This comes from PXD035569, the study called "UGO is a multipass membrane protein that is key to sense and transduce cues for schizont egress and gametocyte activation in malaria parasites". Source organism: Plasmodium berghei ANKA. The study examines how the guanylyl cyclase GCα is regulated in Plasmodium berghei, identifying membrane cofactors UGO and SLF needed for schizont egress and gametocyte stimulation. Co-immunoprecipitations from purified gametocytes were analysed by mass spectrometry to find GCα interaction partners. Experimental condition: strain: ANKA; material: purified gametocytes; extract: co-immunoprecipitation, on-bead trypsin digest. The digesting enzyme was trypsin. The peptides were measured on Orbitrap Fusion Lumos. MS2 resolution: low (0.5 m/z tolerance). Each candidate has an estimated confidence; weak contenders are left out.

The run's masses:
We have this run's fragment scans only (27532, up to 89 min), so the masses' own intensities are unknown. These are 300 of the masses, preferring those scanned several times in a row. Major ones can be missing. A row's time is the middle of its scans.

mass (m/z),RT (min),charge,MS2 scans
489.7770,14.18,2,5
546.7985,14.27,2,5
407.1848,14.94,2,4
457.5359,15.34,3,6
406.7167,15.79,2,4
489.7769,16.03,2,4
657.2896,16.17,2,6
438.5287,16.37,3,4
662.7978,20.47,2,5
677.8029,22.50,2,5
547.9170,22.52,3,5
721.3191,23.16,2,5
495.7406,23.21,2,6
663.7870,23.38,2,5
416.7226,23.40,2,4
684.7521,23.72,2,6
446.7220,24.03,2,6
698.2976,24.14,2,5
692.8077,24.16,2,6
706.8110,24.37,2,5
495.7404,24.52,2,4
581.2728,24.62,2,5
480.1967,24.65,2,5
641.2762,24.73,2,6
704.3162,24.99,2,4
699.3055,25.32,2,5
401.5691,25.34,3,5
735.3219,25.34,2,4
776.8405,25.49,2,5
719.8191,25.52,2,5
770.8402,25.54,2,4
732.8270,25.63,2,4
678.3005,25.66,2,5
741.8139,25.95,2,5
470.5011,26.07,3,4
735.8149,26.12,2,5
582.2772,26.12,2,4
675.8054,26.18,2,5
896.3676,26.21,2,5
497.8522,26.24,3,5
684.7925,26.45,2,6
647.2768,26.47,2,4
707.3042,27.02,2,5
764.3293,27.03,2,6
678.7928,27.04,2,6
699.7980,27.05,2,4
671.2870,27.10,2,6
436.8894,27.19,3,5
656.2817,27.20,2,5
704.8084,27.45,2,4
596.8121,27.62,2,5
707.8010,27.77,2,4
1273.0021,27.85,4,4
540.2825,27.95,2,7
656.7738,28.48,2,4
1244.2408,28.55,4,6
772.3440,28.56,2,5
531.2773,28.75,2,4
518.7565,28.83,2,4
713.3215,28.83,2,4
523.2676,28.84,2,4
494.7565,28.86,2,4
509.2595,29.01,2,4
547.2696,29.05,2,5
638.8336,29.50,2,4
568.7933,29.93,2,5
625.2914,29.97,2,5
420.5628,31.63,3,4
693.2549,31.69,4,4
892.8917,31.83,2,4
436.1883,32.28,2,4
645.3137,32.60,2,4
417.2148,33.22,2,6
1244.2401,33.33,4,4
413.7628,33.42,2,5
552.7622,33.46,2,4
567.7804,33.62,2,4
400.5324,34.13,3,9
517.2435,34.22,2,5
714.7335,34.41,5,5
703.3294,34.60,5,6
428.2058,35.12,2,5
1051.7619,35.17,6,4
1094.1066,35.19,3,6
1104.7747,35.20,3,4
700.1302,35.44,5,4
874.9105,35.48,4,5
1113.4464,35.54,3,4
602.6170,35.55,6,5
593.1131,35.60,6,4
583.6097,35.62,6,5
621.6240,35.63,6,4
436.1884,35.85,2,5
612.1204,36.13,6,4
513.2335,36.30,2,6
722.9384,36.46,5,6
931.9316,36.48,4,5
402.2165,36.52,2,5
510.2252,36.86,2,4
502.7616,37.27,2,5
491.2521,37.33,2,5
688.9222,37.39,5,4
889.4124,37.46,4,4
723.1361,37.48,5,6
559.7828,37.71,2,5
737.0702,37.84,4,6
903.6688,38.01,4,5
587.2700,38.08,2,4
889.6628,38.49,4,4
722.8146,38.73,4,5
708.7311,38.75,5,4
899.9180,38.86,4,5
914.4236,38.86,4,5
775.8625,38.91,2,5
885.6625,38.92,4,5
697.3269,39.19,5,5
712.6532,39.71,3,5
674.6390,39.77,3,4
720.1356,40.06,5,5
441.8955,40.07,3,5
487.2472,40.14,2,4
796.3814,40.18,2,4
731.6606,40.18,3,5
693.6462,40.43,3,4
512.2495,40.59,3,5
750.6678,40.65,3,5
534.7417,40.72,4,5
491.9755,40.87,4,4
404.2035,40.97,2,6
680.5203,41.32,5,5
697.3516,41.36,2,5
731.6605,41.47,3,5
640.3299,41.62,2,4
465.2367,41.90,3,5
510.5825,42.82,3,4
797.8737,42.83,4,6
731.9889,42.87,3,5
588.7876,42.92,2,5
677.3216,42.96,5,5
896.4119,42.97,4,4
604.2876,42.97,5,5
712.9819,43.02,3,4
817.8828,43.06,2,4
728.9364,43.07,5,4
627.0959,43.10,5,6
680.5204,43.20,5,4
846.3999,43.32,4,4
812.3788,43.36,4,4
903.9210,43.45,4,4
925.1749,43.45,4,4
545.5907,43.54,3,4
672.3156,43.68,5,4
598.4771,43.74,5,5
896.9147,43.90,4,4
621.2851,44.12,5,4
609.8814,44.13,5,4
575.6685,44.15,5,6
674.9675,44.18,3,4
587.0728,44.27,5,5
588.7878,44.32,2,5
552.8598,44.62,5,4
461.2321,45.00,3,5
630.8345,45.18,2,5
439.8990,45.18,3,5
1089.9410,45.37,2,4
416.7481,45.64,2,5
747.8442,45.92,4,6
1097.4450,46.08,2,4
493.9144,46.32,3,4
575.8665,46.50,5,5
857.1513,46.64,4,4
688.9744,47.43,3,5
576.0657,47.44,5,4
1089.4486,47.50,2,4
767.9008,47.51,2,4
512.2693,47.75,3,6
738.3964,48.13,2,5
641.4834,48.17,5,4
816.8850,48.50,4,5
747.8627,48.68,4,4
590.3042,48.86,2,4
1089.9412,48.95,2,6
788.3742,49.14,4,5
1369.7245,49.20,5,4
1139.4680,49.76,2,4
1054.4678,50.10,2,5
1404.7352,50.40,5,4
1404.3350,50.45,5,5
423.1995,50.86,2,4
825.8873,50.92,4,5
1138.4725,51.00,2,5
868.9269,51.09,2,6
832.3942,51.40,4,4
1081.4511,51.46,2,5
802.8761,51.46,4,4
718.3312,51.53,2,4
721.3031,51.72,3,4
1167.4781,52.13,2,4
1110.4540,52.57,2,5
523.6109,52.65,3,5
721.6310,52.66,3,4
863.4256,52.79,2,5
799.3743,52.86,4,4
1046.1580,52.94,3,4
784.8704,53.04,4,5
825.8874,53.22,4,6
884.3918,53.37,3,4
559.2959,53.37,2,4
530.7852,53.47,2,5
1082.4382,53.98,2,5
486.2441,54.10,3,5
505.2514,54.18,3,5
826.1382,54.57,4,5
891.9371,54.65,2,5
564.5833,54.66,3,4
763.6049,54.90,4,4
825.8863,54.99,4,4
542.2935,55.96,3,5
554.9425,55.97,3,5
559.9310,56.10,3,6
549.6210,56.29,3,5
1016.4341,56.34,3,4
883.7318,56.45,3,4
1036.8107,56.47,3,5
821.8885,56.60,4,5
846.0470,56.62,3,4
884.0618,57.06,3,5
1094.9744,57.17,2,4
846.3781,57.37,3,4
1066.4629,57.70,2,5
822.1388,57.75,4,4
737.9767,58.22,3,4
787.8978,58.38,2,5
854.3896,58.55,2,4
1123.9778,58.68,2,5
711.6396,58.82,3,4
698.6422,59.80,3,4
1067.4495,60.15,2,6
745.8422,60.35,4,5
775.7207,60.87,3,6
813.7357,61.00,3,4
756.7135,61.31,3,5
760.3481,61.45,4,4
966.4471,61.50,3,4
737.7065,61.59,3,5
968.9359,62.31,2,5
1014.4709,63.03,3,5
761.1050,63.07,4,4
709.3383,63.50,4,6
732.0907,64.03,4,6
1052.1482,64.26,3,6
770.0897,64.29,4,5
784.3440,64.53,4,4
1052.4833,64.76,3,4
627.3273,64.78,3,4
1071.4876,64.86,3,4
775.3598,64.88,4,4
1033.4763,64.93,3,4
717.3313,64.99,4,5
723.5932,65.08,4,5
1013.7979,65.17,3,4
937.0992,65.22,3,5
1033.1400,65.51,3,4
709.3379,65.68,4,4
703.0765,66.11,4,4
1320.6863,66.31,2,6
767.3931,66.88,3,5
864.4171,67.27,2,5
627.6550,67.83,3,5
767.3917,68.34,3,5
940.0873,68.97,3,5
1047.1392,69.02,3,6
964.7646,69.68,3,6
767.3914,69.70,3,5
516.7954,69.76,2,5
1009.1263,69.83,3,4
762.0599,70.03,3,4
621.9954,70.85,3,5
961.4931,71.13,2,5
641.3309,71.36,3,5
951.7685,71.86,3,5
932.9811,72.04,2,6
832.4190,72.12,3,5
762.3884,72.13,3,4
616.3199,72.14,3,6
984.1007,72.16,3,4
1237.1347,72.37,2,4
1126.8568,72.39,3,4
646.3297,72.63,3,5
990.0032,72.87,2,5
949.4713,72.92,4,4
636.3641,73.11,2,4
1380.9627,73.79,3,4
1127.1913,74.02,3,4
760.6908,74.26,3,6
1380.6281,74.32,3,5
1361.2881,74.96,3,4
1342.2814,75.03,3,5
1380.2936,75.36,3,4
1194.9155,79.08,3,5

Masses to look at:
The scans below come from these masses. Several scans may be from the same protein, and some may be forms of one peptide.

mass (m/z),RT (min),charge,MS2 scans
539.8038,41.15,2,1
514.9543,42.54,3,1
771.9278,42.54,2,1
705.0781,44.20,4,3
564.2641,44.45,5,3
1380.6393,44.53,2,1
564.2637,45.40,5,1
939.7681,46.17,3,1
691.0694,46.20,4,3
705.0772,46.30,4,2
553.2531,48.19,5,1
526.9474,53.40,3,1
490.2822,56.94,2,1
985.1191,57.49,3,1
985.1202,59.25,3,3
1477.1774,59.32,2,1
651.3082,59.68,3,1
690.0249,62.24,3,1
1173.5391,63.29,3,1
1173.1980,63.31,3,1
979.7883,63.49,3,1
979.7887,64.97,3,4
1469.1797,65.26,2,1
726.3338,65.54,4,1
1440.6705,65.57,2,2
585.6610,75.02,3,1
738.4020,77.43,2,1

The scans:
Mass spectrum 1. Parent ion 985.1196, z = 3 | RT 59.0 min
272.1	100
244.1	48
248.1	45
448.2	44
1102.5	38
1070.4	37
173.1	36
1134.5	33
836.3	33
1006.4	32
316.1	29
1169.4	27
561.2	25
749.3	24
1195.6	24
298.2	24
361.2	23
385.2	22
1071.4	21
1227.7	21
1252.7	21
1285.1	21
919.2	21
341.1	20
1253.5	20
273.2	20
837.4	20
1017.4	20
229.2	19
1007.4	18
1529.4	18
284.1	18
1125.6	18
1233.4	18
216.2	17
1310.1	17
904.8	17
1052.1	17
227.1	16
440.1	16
Suggested sequence: DGVLDSVTDQDSKD[Carbamidomethyl]STYSM[Oxidation]SSTLSLTK, 30%; or DGVLDSVTDQDSK[Carbamidomethyl]DSTYSM[Oxidation]SSTLSLTK, 25%; or DGVLDSVTDQD[Carbamidomethyl]SKDSTYSM[Oxidation]SSTLSLTK, 10%; or DGVLDSVTD[Carbamidomethyl]QDSKDSTYSM[Oxidation]SSTLSLTK, 10%; or something unlisted, 25%
Too few site-determining ions to place the modification firmly.
Peak assignments for the leading candidate: 173.1 b2 | 244.1 a3 | 248.1 y2 | 272.1 b3 | 361.2 y3 | 385.2 b4 | 448.2 y4 | 561.2 y5 | 749.3 y7 | 836.3 y8 | 837.4 y8 isotope | 904.8 y16^2 | 1017.4 y18-H2O^2 | 1070.4 y10 | 1071.4 y10 isotope | 1102.5 b20^2 | 1125.6 y20-H2O^2 | 1134.5 y20^2 | 1227.7 y22^2 | 1233.4 y11 | 1285.1 y23^2

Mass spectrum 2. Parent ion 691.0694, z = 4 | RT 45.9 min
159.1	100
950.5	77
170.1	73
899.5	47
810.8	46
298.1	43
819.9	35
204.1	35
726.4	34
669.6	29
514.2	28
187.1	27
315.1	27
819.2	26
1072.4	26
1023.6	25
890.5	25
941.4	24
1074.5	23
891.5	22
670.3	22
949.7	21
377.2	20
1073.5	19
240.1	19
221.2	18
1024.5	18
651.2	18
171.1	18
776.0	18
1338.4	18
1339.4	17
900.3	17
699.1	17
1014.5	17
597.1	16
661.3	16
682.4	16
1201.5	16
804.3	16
Suggested sequence: WQQGN[Deamidated]TFTC[Carbamidomethyl]SVLHEGLHNHHTEK, 30%; or WQQGNTFTC[Carbamidomethyl]SVLHEGLHN[Deamidated]HHTEK, 30%; or WQQ[Deamidated]GNTFTC[Carbamidomethyl]SVLHEGLHNHHTEK, 20%; or something unlisted, 20%
Too few site-determining ions to place the modification firmly.
Peak assignments for the leading candidate: 159.1 Imm-W | 298.1 b2-NH3 | 315.1 b2 | 377.2 y3 | 514.2 y4 | 597.1 b5-H2O | 651.2 y5 | 669.6 y11^2 | 726.4 y12^2 | 776.0 y13^2 | 819.2 y14^2 | 890.5 y15-H2O^2 | 899.5 y15^2 | 941.4 y16-NH3^2 or y16-H2O^2 | 949.7 y16^2 | 1014.5 y17-H2O^2 | 1023.6 y17^2 | 1072.4 y9 | 1073.5 y9 isotope | 1074.5 y18^2 | 1201.5 y10 | 1338.4 y11 | 1339.4 y11 isotope

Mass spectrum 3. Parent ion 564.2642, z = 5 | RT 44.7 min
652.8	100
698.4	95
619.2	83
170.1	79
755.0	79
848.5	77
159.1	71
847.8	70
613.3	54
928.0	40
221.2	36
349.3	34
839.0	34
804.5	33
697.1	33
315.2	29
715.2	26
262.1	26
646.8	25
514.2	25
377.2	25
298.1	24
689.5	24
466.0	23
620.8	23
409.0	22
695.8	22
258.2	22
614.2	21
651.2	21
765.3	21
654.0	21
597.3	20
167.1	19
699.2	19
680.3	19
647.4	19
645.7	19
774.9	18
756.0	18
Suggested sequence: WQQGNTFTC[Carbamidomethyl]SVLHEGLH[Carbamidomethyl]NHHTEK, 25%; or WQQGNTFTC[Carbamidomethyl]SVLH[Carbamidomethyl]EGLHNHHTEK, 25%; or WQQGNTFTC[Carbamidomethyl]SVLHE[Carbamidomethyl]GLHNHHTEK, 15%; or WQQGNTFTC[Carbamidomethyl]SVLHEGLHNH[Carbamidomethyl]HTEK, 5%; or something unlisted, 30%
Too few site-determining ions to place the modification firmly.
Peak assignments for the leading candidate: 159.1 Imm-W | 298.1 b2-NH3 | 315.2 b2 | 377.2 y3 | 466.0 y11^3 | 514.2 y4 | 597.3 b5-NH3 | 619.2 y15^3 | 651.2 y5 | 652.8 y16^3 | 689.5 y11-H2O^2 | 698.4 y11^2 | 715.2 b6 | 755.0 y12^2 | 765.3 y6 | 804.5 y13^2 | 847.8 y14^2 | 928.0 y15^2

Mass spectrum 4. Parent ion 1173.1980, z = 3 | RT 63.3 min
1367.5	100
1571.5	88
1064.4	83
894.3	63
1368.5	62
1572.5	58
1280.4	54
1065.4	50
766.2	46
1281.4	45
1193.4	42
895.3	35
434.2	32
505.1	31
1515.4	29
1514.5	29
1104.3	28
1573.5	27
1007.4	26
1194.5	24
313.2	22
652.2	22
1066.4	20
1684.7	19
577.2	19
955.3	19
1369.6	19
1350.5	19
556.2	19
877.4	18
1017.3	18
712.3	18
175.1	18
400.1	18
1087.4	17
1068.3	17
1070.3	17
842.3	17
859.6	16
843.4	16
Suggested sequence: GTSEDSKPTNSPVDDESSLGFSSEGIQNFASTAR, 99%
Peak assignments: 175.1 y1 | 434.2 y4 | 505.1 y5 | 577.2 b6 | 652.2 y6 | 766.2 y7 | 877.4 y17-H2O^2 or y8-NH3 | 894.3 y8 | 895.3 y8 isotope | 1007.4 y9 | 1017.3 b10 | 1064.4 y10 | 1065.4 y10 isotope | 1087.4 b11-NH3 | 1104.3 b11 | 1193.4 y11 | 1194.5 y11 isotope | 1280.4 y12 | 1281.4 y12 isotope | 1350.5 y13-NH3 | 1367.5 y13 | 1368.5 y13 isotope | 1514.5 y14 or y29^2 | 1571.5 y15 | 1572.5 y15 isotope | 1684.7 y16

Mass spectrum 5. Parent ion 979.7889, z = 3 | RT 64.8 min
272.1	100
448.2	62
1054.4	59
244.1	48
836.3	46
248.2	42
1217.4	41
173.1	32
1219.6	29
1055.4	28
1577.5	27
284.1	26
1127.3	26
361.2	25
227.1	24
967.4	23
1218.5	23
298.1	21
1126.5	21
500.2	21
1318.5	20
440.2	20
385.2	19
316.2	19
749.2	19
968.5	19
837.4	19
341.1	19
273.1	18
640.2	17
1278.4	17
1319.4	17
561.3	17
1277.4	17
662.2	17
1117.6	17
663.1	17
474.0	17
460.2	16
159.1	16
Suggested sequence: DGVLDSVTDQDSKD[Carbamidomethyl]STYSMSSTLSLTK, 25%; or DGVLDSVTDQD[Carbamidomethyl]SKDSTYSMSSTLSLTK, 15%; or DGVLDSVTD[Carbamidomethyl]QDSKDSTYSMSSTLSLTK, 15%; or DGVLDSVTDQDSK[Carbamidomethyl]DSTYSMSSTLSLTK, 15%; or something unlisted, 30%
Too few site-determining ions to place the modification firmly.
Peak assignments for the leading candidate: 173.1 b2 | 244.1 a3 | 248.2 y2 | 272.1 b3 | 361.2 y3 | 385.2 b4 | 448.2 y4 | 500.2 b5 | 561.3 y5 | 662.2 y6 | 749.2 y7 | 836.3 y8 | 837.4 y8 isotope | 967.4 y9 | 1054.4 y10 | 1055.4 y10 isotope | 1117.6 y20-H2O^2 or a11 | 1126.5 y20^2 | 1127.3 b11-H2O | 1217.4 y11 | 1218.5 y11 isotope | 1219.6 y22^2 | 1277.4 y23^2 | 1318.5 y12 | 1319.4 y12 isotope | 1577.5 y14

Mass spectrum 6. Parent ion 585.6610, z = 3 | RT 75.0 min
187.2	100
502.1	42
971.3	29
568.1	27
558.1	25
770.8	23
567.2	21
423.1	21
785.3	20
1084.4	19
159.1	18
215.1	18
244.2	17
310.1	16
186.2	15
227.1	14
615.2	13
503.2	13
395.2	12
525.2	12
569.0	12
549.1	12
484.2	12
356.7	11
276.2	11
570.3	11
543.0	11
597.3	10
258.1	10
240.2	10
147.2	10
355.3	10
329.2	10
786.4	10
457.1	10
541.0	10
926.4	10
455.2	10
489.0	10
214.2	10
Suggested sequence: TINVDKLWGLLPEEK, 99%
Peak assignments: 147.2 y1 | 159.1 Imm-W | 187.2 a2 | 215.1 b2 | 258.1 y2-H2O | 276.2 y2 | 329.2 b3 | 484.2 y4-H2O | 502.1 y4 | 503.2 y4 isotope | 525.2 b5-H2O | 543.0 y9^2 or b5 | 615.2 y5 | 770.8 y13^2 | 785.3 y7 | 786.4 y7 isotope | 971.3 y8 | 1084.4 y9

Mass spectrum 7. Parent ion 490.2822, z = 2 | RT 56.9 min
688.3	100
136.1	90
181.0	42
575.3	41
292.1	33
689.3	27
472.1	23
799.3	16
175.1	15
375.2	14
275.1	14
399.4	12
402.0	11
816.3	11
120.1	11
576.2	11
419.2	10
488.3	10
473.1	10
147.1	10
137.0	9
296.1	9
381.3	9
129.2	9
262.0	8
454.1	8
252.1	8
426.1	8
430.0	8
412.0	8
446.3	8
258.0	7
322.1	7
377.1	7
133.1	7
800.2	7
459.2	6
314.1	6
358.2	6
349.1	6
Suggested sequence: YQLSLISR, 99%
Peak assignments: 175.1 y1 | 262.0 y2 | 275.1 b2-NH3 | 292.1 b2 | 358.2 y3-NH3 | 375.2 y3 | 377.1 a3 | 488.3 y4 | 575.3 y5 | 576.2 y5 isotope | 688.3 y6 | 689.3 y6 isotope | 799.3 y7-NH3 | 800.2 y7-NH3 isotope | 816.3 y7

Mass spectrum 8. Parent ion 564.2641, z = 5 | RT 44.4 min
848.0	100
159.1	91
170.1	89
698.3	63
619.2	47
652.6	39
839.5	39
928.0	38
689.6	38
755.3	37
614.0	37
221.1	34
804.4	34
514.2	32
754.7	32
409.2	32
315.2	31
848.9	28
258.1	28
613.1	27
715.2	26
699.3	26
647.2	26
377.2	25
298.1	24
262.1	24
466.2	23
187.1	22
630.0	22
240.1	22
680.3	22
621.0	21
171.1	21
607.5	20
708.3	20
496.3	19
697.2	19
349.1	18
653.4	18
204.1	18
Suggested sequence: WQQGNTFTC[Carbamidomethyl]SVLHEGLHNH[Carbamidomethyl]HTEK, 25%; or WQQGNTFTC[Carbamidomethyl]SVLHEGLH[Carbamidomethyl]NHHTEK, 15%; or WQQGNTFTC[Carbamidomethyl]SVLHE[Carbamidomethyl]GLHNHHTEK, 10%; or WQQGNTFTC[Carbamidomethyl]SVLHEGLHNHH[Carbamidomethyl]TEK, 10%; or something unlisted, 40%
Too few site-determining ions to place the modification firmly.
Peak assignments for the leading candidate: 159.1 Imm-W | 258.1 y2-H2O | 298.1 b2-NH3 | 315.2 b2 | 377.2 y3 | 466.2 y11^3 | 496.3 y4-H2O | 514.2 y4 | 619.2 y15^3 | 630.0 y10^2 | 652.6 y16^3 | 697.2 b6-H2O | 698.3 y11^2 | 708.3 y5 | 715.2 b6 | 755.3 y12^2 | 804.4 y13^2 | 848.0 y14^2 | 928.0 y15^2

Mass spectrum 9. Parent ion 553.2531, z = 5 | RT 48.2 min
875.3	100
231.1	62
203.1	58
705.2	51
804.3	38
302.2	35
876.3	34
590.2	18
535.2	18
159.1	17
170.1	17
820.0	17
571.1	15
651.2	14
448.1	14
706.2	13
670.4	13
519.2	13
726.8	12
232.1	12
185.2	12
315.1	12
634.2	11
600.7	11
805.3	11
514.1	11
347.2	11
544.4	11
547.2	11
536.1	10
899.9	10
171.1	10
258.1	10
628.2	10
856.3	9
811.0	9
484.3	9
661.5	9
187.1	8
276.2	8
Suggested sequence: WQQGN[Deamidated]TFTC[Carbamidomethyl]SVLHEGLHN[Deamidated]HHTEK, 45%; or WQQ[Deamidated]GNTFTC[Carbamidomethyl]SVLHEGLHN[Deamidated]HHTEK, 30%; or WQ[Deamidated]QGNTFTC[Carbamidomethyl]SVLHEGLHN[Deamidated]HHTEK, 10%; or something unlisted, 15%
Too few site-determining ions to place the modification firmly.
Peak assignments for the leading candidate: 159.1 Imm-W | 258.1 y2-H2O or y4^2 | 276.2 y2 | 315.1 b2 | 514.1 y4 | 547.2 y14^3 | 634.2 y16^3 or y5-NH3 | 651.2 y5 | 670.4 y11^2 | 726.8 y12^2 | 820.0 y14^2 | 899.9 y15^2

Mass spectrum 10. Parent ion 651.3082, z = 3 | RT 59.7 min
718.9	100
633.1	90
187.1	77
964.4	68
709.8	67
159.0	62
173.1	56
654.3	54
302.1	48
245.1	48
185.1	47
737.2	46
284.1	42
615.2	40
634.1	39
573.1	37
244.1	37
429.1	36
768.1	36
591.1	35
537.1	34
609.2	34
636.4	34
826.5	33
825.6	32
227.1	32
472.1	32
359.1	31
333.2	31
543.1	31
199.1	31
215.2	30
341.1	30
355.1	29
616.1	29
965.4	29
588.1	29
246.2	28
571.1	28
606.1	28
Suggested sequence: DGEDVEDEVNIKEFSVK, 99%
Peak assignments: 173.1 b2 | 302.1 b3 | 333.2 y3 | 355.1 y9^3 | 609.2 y5 | 654.3 y11^2 | 718.9 y12^2 | 737.2 y6 | 768.1 y13^2 | 825.6 y14^2 | 964.4 y8 | 965.4 y8 isotope

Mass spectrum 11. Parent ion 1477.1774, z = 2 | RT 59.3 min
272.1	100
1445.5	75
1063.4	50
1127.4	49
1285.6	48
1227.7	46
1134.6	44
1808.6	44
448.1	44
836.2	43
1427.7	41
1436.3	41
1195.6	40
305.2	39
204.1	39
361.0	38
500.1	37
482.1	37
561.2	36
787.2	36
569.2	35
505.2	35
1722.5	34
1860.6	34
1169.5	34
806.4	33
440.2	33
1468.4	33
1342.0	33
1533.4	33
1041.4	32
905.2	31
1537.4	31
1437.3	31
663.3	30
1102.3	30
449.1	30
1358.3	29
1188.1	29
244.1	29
Suggested sequence: DGVLDSVTDQDSKDSTYSM[Oxidation]SSTLSLTK[Carbamidomethyl], 15%; or DGVLDSVTDQDSKD[Carbamidomethyl]STYSM[Oxidation]SSTLSLTK, 10%; or DGVLDSVTDQDSK[Carbamidomethyl]DSTYSM[Oxidation]SSTLSLTK, 10%; or something unlisted, 65%
Too few site-determining ions to place the modification firmly.
Peak assignments for the leading candidate: 204.1 y1 | 244.1 a3 | 272.1 b3 | 305.2 y2 | 482.1 b5-H2O | 500.1 b5 | 505.2 y4 | 569.2 b6-H2O | 787.2 b8 | 806.4 y7 | 905.2 y16^2 | 1127.4 y10 | 1134.6 y20^2 | 1227.7 y22^2 | 1342.0 y24^2 | 1468.4 prec-H2O^2 | 1808.6 y16

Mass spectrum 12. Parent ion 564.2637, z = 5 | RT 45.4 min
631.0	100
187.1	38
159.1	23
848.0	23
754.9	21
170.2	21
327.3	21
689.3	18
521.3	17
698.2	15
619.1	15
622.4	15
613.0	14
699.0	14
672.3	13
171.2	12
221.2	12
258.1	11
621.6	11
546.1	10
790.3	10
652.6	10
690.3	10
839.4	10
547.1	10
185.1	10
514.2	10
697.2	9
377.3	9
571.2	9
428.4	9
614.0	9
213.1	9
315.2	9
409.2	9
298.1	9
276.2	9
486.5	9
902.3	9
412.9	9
Suggested sequence: WQQGNTFTC[Carbamidomethyl]SVLH[Carbamidomethyl]EGLHNHHTEK, 25%; or WQQGNTFTC[Carbamidomethyl]SVLHE[Carbamidomethyl]GLHNHHTEK, 15%; or WQQGNTFTC[Carbamidomethyl]SVLHEGLHNHH[Carbamidomethyl]TEK, 15%; or WQQGNTFTC[Carbamidomethyl]SVLHEGLHNH[Carbamidomethyl]HTEK, 10%; or something unlisted, 35%
Too few site-determining ions to place the modification firmly.
Peak assignments for the leading candidate: 159.1 Imm-W | 258.1 y2-H2O or y4^2 | 276.2 y2 | 298.1 b2-NH3 | 315.2 b2 | 377.3 y3 | 514.2 y4 | 619.1 y15^3 | 697.2 b6-H2O | 698.2 y11^2 or b6-NH3 | 754.9 y12^2 | 848.0 y14^2 | 902.3 y7 or b15^2

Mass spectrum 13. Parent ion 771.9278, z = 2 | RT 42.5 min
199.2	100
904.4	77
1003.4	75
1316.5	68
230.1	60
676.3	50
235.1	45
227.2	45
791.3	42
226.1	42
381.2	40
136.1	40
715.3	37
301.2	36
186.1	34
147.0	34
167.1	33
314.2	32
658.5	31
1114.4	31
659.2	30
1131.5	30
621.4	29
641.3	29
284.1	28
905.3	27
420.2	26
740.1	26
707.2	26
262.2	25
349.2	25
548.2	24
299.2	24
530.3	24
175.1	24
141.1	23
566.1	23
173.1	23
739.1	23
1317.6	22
Suggested sequence: IIGQQVLDKQASDK, 99%
Peak assignments: 147.0 y1 | 199.2 a2 | 227.2 b2 | 262.2 y2 | 284.1 b3 | 349.2 y3 | 420.2 y4 | 548.2 y5 | 566.1 y10^2 | 621.4 b6-H2O or y11-H2O^2 | 641.3 b12^2 | 659.2 y6-NH3 or y12^2 | 676.3 y6 | 715.3 y13^2 | 791.3 y7 | 904.4 y8 | 905.3 y8 isotope | 1003.4 y9 | 1131.5 y10 | 1316.5 y12 | 1317.6 y12 isotope

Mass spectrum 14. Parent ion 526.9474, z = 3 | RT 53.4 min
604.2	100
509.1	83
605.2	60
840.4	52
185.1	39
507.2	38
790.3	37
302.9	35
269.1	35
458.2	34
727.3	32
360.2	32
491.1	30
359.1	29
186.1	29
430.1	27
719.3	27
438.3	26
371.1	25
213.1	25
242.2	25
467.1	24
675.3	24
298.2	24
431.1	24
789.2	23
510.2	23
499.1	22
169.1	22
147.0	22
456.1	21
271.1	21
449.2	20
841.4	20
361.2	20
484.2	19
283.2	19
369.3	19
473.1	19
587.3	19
Suggested sequence: KLESFNANAPFNVK, 99%
Peak assignments: 147.0 y1 | 242.2 b2 | 302.9 b5^2 or y5^2 | 360.2 y3 | 371.1 b3 | 458.2 b4 | 507.2 y4 | 587.3 b5-H2O or y5-NH3 | 604.2 y5 | 675.3 y6 | 719.3 b6 | 789.2 y7 | 790.3 b7

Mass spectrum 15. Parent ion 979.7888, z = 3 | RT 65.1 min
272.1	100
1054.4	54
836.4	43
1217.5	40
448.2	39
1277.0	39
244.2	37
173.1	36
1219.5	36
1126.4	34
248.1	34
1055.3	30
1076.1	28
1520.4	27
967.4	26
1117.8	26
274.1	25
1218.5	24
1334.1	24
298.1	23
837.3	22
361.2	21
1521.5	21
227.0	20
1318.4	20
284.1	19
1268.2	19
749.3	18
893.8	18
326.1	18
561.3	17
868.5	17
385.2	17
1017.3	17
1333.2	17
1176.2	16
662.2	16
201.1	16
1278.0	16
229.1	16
Suggested sequence: DGVLDSVTDQD[Carbamidomethyl]SKDSTYSMSSTLSLTK, 30%; or DGVLDSVTD[Carbamidomethyl]QDSKDSTYSMSSTLSLTK, 30%; or DGVLDSVTDQDSK[Carbamidomethyl]DSTYSMSSTLSLTK, 5%; or something unlisted, 35%
Too few site-determining ions to place the modification firmly.
Peak assignments for the leading candidate: 173.1 b2 | 244.2 a3 | 248.1 y2 | 272.1 b3 | 361.2 y3 | 385.2 b4 | 448.2 y4 | 561.3 y5 | 662.2 y6 | 749.3 y7 | 836.4 y8 | 837.3 y8 isotope | 868.5 y16^2 | 967.4 y9 | 1054.4 y10 | 1055.3 y10 isotope | 1076.1 y19^2 | 1117.8 y20-H2O^2 or y20-NH3^2 | 1126.4 y20^2 | 1176.2 y21^2 | 1217.5 y11 | 1218.5 y11 isotope | 1219.5 y22^2 | 1268.2 y23-H2O^2 | 1277.0 y23^2 | 1318.4 y12 | 1520.4 y14 | 1521.5 y14 isotope

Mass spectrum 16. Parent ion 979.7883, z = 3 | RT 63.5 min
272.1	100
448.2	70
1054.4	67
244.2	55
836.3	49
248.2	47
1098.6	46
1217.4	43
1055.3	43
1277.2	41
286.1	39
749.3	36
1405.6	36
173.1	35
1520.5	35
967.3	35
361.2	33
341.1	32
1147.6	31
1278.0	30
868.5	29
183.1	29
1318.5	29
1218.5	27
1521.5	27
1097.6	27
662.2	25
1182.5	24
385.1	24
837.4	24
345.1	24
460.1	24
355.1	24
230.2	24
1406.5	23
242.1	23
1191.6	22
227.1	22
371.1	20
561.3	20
Suggested sequence: DGVLD[Carbamidomethyl]SVTDQDSKDSTYSMSSTLSLTK, 60%; or DGVLDSVTD[Carbamidomethyl]QDSKDSTYSMSSTLSLTK, 5%; or DGVLDSVTDQD[Carbamidomethyl]SKDSTYSMSSTLSLTK, 5%; or something unlisted, 30%
Too few site-determining ions to place the modification firmly.
Peak assignments for the leading candidate: 173.1 b2 | 244.2 a3 | 248.2 y2 | 272.1 b3 | 361.2 y3 | 385.1 b4 | 448.2 y4 | 561.3 y5 | 662.2 y6 | 749.3 y7 | 836.3 y8 | 837.4 y8 isotope | 868.5 y16^2 | 967.3 y9 | 1054.4 y10 | 1055.3 y10 isotope | 1097.6 y20^2 | 1147.6 y21^2 | 1182.5 y22-NH3^2 or y22-H2O^2 | 1217.4 y11 | 1218.5 y11 isotope | 1277.2 y23^2 | 1318.5 y12 | 1405.6 y13 | 1406.5 y13 isotope | 1520.5 y14 | 1521.5 y14 isotope

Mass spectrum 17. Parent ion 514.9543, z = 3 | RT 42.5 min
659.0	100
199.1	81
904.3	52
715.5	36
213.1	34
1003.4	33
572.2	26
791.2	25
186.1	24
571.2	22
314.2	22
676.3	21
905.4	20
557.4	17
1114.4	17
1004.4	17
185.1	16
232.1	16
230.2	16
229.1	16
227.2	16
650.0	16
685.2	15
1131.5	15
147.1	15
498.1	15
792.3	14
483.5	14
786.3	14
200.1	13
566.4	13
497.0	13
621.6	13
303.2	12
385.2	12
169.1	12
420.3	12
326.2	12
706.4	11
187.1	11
The same neutral mass as scan 13, at another charge and at about the same time. Recurring here: scan 13's y1, y6, y7, y8, y9, y10, y10^2 and y13^2.
Suggested sequence: IIGQQVLDKQASDK, 99%
Peak assignments: 147.1 y1 | 199.1 a2 | 227.2 b2 | 498.1 b9^2 | 566.4 y10^2 | 659.0 y12^2 | 676.3 y6 | 706.4 y13-H2O^2 | 715.5 y13^2 | 791.2 y7 | 792.3 y7 isotope | 904.3 y8 | 905.4 y8 isotope | 1003.4 y9 | 1004.4 y9 isotope | 1114.4 y10-NH3 | 1131.5 y10

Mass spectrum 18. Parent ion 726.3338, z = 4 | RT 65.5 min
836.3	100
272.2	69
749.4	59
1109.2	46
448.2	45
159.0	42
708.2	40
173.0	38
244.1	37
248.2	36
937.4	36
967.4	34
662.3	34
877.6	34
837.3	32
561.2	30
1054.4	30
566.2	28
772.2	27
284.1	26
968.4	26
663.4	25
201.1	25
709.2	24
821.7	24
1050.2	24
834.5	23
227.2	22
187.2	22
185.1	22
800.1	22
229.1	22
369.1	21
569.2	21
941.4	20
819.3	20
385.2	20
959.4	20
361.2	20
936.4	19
Suggested sequence: DGVLDSVTDQDSKDSTYSMSSTLSLTK + a sodium ion in place of a proton (+21.982 Da) (site open), 90%
Peak assignments: 173.0 b2 | 244.1 a3 | 248.2 y2 | 272.2 b3 | 361.2 y3 | 385.2 b4 | 448.2 y4 | 561.2 y5 | 569.2 b6-H2O | 662.3 y6 | 749.4 y7 | 772.2 y14^2 | 819.3 y8-NH3 | 836.3 y8 | 837.3 y8 isotope | 937.4 y17^2 | 959.4 b18-H2O^2 | 967.4 y9 | 1054.4 y10 | 1109.2 y20^2

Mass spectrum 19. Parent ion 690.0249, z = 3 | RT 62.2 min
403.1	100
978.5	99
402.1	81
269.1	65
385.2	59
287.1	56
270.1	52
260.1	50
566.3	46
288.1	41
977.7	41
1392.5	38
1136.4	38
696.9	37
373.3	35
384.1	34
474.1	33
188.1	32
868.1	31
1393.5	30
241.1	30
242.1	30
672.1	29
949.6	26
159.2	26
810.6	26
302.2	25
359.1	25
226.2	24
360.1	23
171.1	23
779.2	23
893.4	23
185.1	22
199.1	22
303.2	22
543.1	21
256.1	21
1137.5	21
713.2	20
Suggested sequence: IGYDNIGAKNEDEYLLLK, 99%
Peak assignments: 171.1 b2 | 260.1 y2 | 373.3 y3 | 696.9 y12^2 | 810.6 y14^2 | 868.1 y15^2 | 893.4 y7 | 949.6 y16^2 | 978.5 y17^2 | 1136.4 y9 | 1137.5 y9 isotope | 1392.5 y12 | 1393.5 y12 isotope

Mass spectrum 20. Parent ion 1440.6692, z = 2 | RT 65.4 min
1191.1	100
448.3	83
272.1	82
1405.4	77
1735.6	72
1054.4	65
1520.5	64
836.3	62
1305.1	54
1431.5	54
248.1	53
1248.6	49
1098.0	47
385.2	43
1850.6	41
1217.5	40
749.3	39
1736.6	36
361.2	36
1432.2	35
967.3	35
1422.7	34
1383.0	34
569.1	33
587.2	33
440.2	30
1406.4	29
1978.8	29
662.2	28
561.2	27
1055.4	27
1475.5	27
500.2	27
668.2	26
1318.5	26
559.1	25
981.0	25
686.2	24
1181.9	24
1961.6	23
Compared with scan 18, the neutral mass is about 21.98 Da lighter. Recurring here: scan 18's y3, y4, y5, y6, y7, y8, y9 and y10. Shifted by that mass, divided by the ion's charge: scan 18's y20^2 to 1098.0.
Suggested sequence: DGVLDSVTDQDSKDSTYSMSSTLSLTK, 99%
Peak assignments: 248.1 y2 | 272.1 b3 | 361.2 y3 | 385.2 b4 | 448.3 y4 | 500.2 b5 | 559.1 a6 | 561.2 y5 | 569.1 b6-H2O | 587.2 b6 | 662.2 y6 | 668.2 b7-H2O | 686.2 b7 | 749.3 y7 | 836.3 y8 | 967.3 y9 | 981.0 y18-H2O^2 | 1054.4 y10 | 1055.4 y10 isotope | 1098.0 y20^2 | 1181.9 y22-H2O^2 | 1191.1 y22^2 | 1217.5 y11 | 1248.6 y23^2 | 1305.1 y24^2 | 1318.5 y12 | 1383.0 y26^2 | 1405.4 y13 | 1406.4 y13 isotope | 1431.5 prec-H2O^2 | 1475.5 b14 | 1520.5 y14 | 1735.6 y16 | 1736.6 y16 isotope | 1850.6 y17 | 1961.6 y18-NH3 | 1978.8 y18

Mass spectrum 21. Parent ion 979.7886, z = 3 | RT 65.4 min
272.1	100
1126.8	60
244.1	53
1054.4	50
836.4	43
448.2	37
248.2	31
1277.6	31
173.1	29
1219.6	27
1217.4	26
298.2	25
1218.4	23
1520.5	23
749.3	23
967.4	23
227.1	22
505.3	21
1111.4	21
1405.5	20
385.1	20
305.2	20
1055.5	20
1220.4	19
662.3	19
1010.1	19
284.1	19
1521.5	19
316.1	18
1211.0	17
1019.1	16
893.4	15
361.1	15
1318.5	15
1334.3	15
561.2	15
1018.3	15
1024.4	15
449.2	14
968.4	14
Suggested sequence: DGVLDSVTDQD[Carbamidomethyl]SKDSTYSMSSTLSLTK, 25%; or DGVLDSVTDQDSK[Carbamidomethyl]DSTYSMSSTLSLTK, 20%; or DGVLDSVTDQDSKD[Carbamidomethyl]STYSMSSTLSLTK, 15%; or DGVLDSVTD[Carbamidomethyl]QDSKDSTYSMSSTLSLTK, 10%; or something unlisted, 30%
Too few site-determining ions to place the modification firmly.
Peak assignments for the leading candidate: 173.1 b2 | 244.1 a3 | 248.2 y2 | 272.1 b3 | 361.1 y3 | 385.1 b4 | 448.2 y4 | 449.2 y4 isotope | 561.2 y5 | 662.3 y6 | 749.3 y7 | 836.4 y8 | 967.4 y9 | 968.4 y9 isotope | 1018.3 y18^2 | 1054.4 y10 | 1055.5 y10 isotope | 1126.8 y20^2 | 1211.0 y22-NH3^2 or y22-H2O^2 | 1217.4 y11 | 1218.4 y11 isotope | 1219.6 y22^2 | 1318.5 y12 | 1405.5 y13 | 1520.5 y14 | 1521.5 y14 isotope

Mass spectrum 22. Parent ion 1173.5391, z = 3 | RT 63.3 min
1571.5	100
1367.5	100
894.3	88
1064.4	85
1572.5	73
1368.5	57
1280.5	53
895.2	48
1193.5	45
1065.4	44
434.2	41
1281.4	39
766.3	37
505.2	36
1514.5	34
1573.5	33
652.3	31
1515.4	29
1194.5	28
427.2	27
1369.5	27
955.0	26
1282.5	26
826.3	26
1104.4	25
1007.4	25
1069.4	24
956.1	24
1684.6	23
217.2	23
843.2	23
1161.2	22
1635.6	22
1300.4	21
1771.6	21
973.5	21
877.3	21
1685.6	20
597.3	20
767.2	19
Suggested sequence: GTSEDSKPTNSPVDDESSLGFSSEGIQNFASTAR as its M+1 isotope, 99%
Peak assignments: 434.2 y4 | 505.2 y5 | 597.3 y11^2 | 652.3 y6 | 766.3 y7 | 767.2 y7 isotope | 843.2 y16^2 | 877.3 y8-NH3 or y17-H2O^2 | 894.3 y8 | 895.2 y8 isotope | 1007.4 y9 | 1064.4 y10 | 1065.4 y10 isotope | 1104.4 b11 | 1193.5 y11 | 1194.5 y11 isotope | 1280.5 y12 | 1281.4 y12 isotope | 1300.4 b13 | 1367.5 y13 | 1368.5 y13 isotope | 1514.5 y14 or y29^2 | 1571.5 y15 | 1572.5 y15 isotope | 1684.6 y16 | 1685.6 y16 isotope | 1771.6 y17

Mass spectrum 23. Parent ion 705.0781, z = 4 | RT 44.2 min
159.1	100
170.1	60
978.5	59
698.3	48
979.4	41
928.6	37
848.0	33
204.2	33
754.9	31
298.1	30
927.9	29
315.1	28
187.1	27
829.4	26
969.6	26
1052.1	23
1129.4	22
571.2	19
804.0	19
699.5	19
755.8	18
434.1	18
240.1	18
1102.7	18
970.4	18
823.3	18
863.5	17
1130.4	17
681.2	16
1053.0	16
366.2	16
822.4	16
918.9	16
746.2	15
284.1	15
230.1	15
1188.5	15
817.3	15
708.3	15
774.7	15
Suggested sequence: WQQGNTFTC[Carbamidomethyl]SVLHEGLHNHHTE[Carbamidomethyl]K, 30%; or WQQGNTFTC[Carbamidomethyl]SVLHEGLHNHHTEK[Carbamidomethyl], 30%; or WQQGNTFTC[Carbamidomethyl]SVLHEGLHNHH[Carbamidomethyl]TEK, 10%; or something unlisted, 30%
Too few site-determining ions to place the modification firmly.
Peak assignments for the leading candidate: 159.1 Imm-W | 298.1 b2-NH3 | 315.1 b2 | 434.1 y3 | 571.2 y4 | 698.3 y11^2 | 708.3 y5 | 754.9 y12^2 | 822.4 y6 | 848.0 y14^2 | 918.9 y15-H2O^2 | 927.9 y15^2 | 969.6 y16-H2O^2 | 978.5 y16^2 | 1052.1 y17^2 | 1102.7 y18^2 | 1129.4 y9 | 1130.4 y9 isotope | 1188.5 y20^2

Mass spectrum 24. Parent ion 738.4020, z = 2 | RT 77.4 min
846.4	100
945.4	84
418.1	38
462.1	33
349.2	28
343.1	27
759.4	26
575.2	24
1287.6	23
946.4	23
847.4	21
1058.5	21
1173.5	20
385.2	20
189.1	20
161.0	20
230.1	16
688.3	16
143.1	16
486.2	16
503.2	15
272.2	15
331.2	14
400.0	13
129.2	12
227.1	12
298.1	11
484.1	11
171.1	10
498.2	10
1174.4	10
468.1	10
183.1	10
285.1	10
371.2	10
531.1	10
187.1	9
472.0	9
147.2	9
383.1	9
Suggested sequence: STNDLVSALLLSDK, 99%
Peak assignments: 147.2 y1 | 161.0 a2 | 171.1 b2-H2O | 189.1 b2 | 285.1 b3-H2O | 349.2 y3 | 400.0 b4-H2O | 418.1 b4 | 462.1 y4 | 503.2 a5 | 531.1 b5 | 575.2 y5 | 688.3 y6 | 759.4 y7 | 846.4 y8 | 847.4 y8 isotope | 945.4 y9 | 946.4 y9 isotope | 1058.5 y10 | 1173.5 y11 | 1174.4 y11 isotope | 1287.6 y12

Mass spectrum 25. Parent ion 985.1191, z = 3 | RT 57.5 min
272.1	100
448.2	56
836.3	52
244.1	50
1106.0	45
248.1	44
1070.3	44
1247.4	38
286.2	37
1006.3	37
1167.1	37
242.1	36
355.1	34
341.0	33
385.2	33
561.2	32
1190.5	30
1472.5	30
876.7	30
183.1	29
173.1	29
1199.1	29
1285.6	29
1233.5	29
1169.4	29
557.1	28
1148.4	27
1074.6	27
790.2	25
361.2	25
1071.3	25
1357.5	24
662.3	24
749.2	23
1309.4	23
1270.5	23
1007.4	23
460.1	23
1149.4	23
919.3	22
Against scan 20, the neutral mass is about 73.01 Da heavier. Recurring here: that scan's b4, y2, y3, y4, y5, y6, y7 and y8.
Suggested sequence: DGVLD[Carbamidomethyl]SVTDQDSKDSTYSM[Oxidation]SSTLSLTK, 90%
Peak assignments: 173.1 b2 | 244.1 a3 | 248.1 y2 | 272.1 b3 | 361.2 y3 | 385.2 b4 | 448.2 y4 | 557.1 b5 | 561.2 y5 | 662.3 y6 | 749.2 y7 | 836.3 y8 | 876.7 y16^2 | 1070.3 y10 | 1071.3 y10 isotope | 1106.0 y20^2 | 1199.1 y22^2 | 1233.5 y11

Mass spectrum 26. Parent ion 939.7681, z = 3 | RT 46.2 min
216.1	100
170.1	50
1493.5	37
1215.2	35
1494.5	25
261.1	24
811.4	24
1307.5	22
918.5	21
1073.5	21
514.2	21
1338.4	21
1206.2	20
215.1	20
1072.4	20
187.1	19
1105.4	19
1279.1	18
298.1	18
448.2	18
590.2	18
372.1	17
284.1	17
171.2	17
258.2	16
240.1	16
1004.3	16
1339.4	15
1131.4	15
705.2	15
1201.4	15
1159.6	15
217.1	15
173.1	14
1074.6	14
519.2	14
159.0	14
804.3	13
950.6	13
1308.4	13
Suggested sequence: not identified

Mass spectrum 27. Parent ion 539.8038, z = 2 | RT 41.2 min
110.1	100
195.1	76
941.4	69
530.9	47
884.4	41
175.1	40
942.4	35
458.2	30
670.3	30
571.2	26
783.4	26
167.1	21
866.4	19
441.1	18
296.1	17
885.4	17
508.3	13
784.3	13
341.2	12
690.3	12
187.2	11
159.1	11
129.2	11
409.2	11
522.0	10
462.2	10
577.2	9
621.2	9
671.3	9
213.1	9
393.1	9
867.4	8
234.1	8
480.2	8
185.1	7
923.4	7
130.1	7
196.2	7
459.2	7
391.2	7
Suggested sequence: HGTLVLPADR, 99%
Peak assignments: 167.1 a2 | 175.1 y1 | 195.1 b2 | 296.1 b3 | 391.2 b4-H2O | 409.2 b4 | 441.1 y4-NH3 | 458.2 y4 | 459.2 y4 isotope | 462.2 y9-H2O^2 | 480.2 a5 | 508.3 b5 | 530.9 prec-H2O^2 | 571.2 y5 | 621.2 b6 | 670.3 y6 | 671.3 y6 isotope | 783.4 y7 | 784.3 y7 isotope | 884.4 y8 | 885.4 y8 isotope | 923.4 y9-H2O | 941.4 y9 | 942.4 y9 isotope

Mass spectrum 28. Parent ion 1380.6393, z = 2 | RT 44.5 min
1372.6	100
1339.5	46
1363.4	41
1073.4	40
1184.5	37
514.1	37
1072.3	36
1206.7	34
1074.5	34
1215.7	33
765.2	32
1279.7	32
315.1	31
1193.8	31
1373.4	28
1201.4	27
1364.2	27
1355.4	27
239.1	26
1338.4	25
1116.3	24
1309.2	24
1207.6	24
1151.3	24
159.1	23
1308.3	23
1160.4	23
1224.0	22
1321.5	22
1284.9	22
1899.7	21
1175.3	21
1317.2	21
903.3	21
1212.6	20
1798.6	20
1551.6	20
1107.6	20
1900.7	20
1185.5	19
Suggested sequence: WQQGNTFTC[Carbamidomethyl]SVLHEGLHNHHTEK, 90%
Peak assignments: 315.1 b2 | 514.1 y4 | 765.2 y6 | 1072.3 y9 | 1201.4 y10 | 1224.0 y21^2 | 1309.2 b11 | 1321.5 y11-NH3 | 1338.4 y11

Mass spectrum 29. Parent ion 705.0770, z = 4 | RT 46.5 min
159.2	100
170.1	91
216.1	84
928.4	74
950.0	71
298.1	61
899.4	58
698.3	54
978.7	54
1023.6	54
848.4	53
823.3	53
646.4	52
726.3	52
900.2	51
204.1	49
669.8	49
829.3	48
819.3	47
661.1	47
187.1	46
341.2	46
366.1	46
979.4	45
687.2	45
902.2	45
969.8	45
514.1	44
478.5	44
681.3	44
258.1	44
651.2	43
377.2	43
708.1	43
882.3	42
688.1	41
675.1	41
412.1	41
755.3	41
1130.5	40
Suggested sequence: unassigned

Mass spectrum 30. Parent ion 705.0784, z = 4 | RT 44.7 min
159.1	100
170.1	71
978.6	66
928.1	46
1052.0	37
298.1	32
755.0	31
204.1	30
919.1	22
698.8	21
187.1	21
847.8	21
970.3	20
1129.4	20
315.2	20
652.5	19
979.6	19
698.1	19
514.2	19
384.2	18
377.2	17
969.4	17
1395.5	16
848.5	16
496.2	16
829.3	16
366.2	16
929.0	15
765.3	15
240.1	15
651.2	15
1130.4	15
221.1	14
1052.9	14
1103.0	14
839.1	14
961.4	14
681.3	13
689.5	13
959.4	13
Relative to scan 28, the neutral mass is about 57.02 Da heavier. The peaks in common include that scan's b2, y4 and y6. Moved by the same mass: that scan's y9 to 1129.4, y11 to 1395.5.
Suggested sequence: WQQGNTFTC[Carbamidomethyl]SVLHEGLH[Carbamidomethyl]NHHTEK, 75%; or WQQGNTFTC[Carbamidomethyl]SVLHEGLHNH[Carbamidomethyl]HTEK, 5%; or something unlisted, 20%
Too few site-determining ions to place the modification firmly.
Peak assignments for the leading candidate: 159.1 Imm-W | 298.1 b2-NH3 | 315.2 b2 | 377.2 y3 | 496.2 y4-H2O | 514.2 y4 | 651.2 y5 | 689.5 y11-H2O^2 | 698.8 y11^2 | 755.0 y12^2 | 765.3 y6 | 839.1 y14-H2O^2 | 847.8 y14^2 | 919.1 y15-H2O^2 | 928.1 y15^2 | 959.4 y7 | 969.4 y16-H2O^2 | 978.6 y16^2 | 1052.0 y17^2 | 1129.4 y9 | 1130.4 y9 isotope | 1395.5 y11

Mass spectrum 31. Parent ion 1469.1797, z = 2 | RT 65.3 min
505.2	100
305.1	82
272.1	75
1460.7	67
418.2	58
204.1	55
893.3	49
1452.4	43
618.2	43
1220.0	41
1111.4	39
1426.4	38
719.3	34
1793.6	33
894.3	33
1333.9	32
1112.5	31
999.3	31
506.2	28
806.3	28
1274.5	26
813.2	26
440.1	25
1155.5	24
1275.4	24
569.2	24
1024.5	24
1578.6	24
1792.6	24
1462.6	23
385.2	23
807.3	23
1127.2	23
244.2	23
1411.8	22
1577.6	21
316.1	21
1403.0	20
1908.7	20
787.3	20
Suggested sequence: unassigned

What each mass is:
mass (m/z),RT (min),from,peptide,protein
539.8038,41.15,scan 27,HGTLVLPADR,V-type proton ATPase subunit a (A0A509ANL4)
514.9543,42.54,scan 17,IIGQQVLDKQASDK,Uncharacterized protein (A0A509ALD2)
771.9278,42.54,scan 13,IIGQQVLDKQASDK,Uncharacterized protein (A0A509ALD2)
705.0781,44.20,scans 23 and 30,WQQGNTFTC[Carbamidomethyl]SVLHEGLH[Carbamidomethyl]NHHTEK (site uncertain),-
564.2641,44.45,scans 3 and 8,WQQGNTFTC[Carbamidomethyl]SVLHEGLHNH[Carbamidomethyl]HTEK (only a guess),-
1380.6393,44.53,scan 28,WQQGNTFTC[Carbamidomethyl]SVLHEGLHNHHTEK,-
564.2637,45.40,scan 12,WQQGNTFTC[Carbamidomethyl]SVLH[Carbamidomethyl]EGLHNHHTEK (only a guess),-
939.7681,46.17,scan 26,unknown,-
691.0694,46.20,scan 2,WQQGN[Deamidated]TFTC[Carbamidomethyl]SVLHEGLHNHHTEK (only a guess),-
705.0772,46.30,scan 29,unknown,-
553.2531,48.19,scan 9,WQQGN[Deamidated]TFTC[Carbamidomethyl]SVLHEGLHN[Deamidated]HHTEK (site uncertain),-
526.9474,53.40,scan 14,KLESFNANAPFNVK,"Cytoadherence linked asexual protein, putative (A0A509APX9)"
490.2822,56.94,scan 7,YQLSLISR,"Cytoadherence linked asexual protein, putative (A0A509APX9)"
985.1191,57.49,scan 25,DGVLD[Carbamidomethyl]SVTDQDSKDSTYSM[Oxidation]SSTLSLTK,-
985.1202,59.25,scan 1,DGVLDSVTDQDSKD[Carbamidomethyl]STYSM[Oxidation]SSTLSLTK (only a guess),-
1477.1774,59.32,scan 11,DGVLDSVTDQDSKDSTYSM[Oxidation]SSTLSLTK[Carbamidomethyl] (only a guess),-
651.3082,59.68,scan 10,DGEDVEDEVNIKEFSVK,Translocon component PTEX150 (A0A509AMM9)
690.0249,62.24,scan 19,IGYDNIGAKNEDEYLLLK,V-type proton ATPase subunit a (A0A509ANL4)
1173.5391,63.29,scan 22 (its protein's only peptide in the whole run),GTSEDSKPTNSPVDDESSLGFSSEGIQNFASTAR as its M+1 isotope,Exported protein 1 (A0A509AQ14) (rests on one peptide)
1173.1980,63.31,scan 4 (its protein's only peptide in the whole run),GTSEDSKPTNSPVDDESSLGFSSEGIQNFASTAR,Exported protein 1 (A0A509AQ14) (rests on one peptide)
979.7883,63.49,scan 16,DGVLD[Carbamidomethyl]SVTDQDSKDSTYSMSSTLSLTK (uncertain),-
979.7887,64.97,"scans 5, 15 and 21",DGVLDSVTDQD[Carbamidomethyl]SKDSTYSMSSTLSLTK (only a guess),-
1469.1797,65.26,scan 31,unknown,-
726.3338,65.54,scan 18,DGVLDSVTDQDSKDSTYSMSSTLSLTK with a sodium ion in place of a proton (+21.982 Da) (unlocalised),-
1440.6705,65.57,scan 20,DGVLDSVTDQDSKDSTYSMSSTLSLTK,-
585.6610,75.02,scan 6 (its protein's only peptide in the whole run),TINVDKLWGLLPEEK,"Ribosomal protein L27a, putative (A0A509ANZ6) (rests on one peptide)"
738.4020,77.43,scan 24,STNDLVSALLLSDK,V-type proton ATPase subunit a (A0A509ANL4)

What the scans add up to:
- Scans 7 and 14: 2 peptides of Cytoadherence linked asexual protein, putative (PBANKA_1400600, A0A509APX9). These scans cover residues 338-345 and 399-412 of its 1296 residues.
- Scans 19, 24 and 27: 3 peptides of V-type proton ATPase subunit a (PBANKA_1223800, A0A509ANL4). These scans cover residues 11-20, 393-406 and 774-791 of its 953 residues.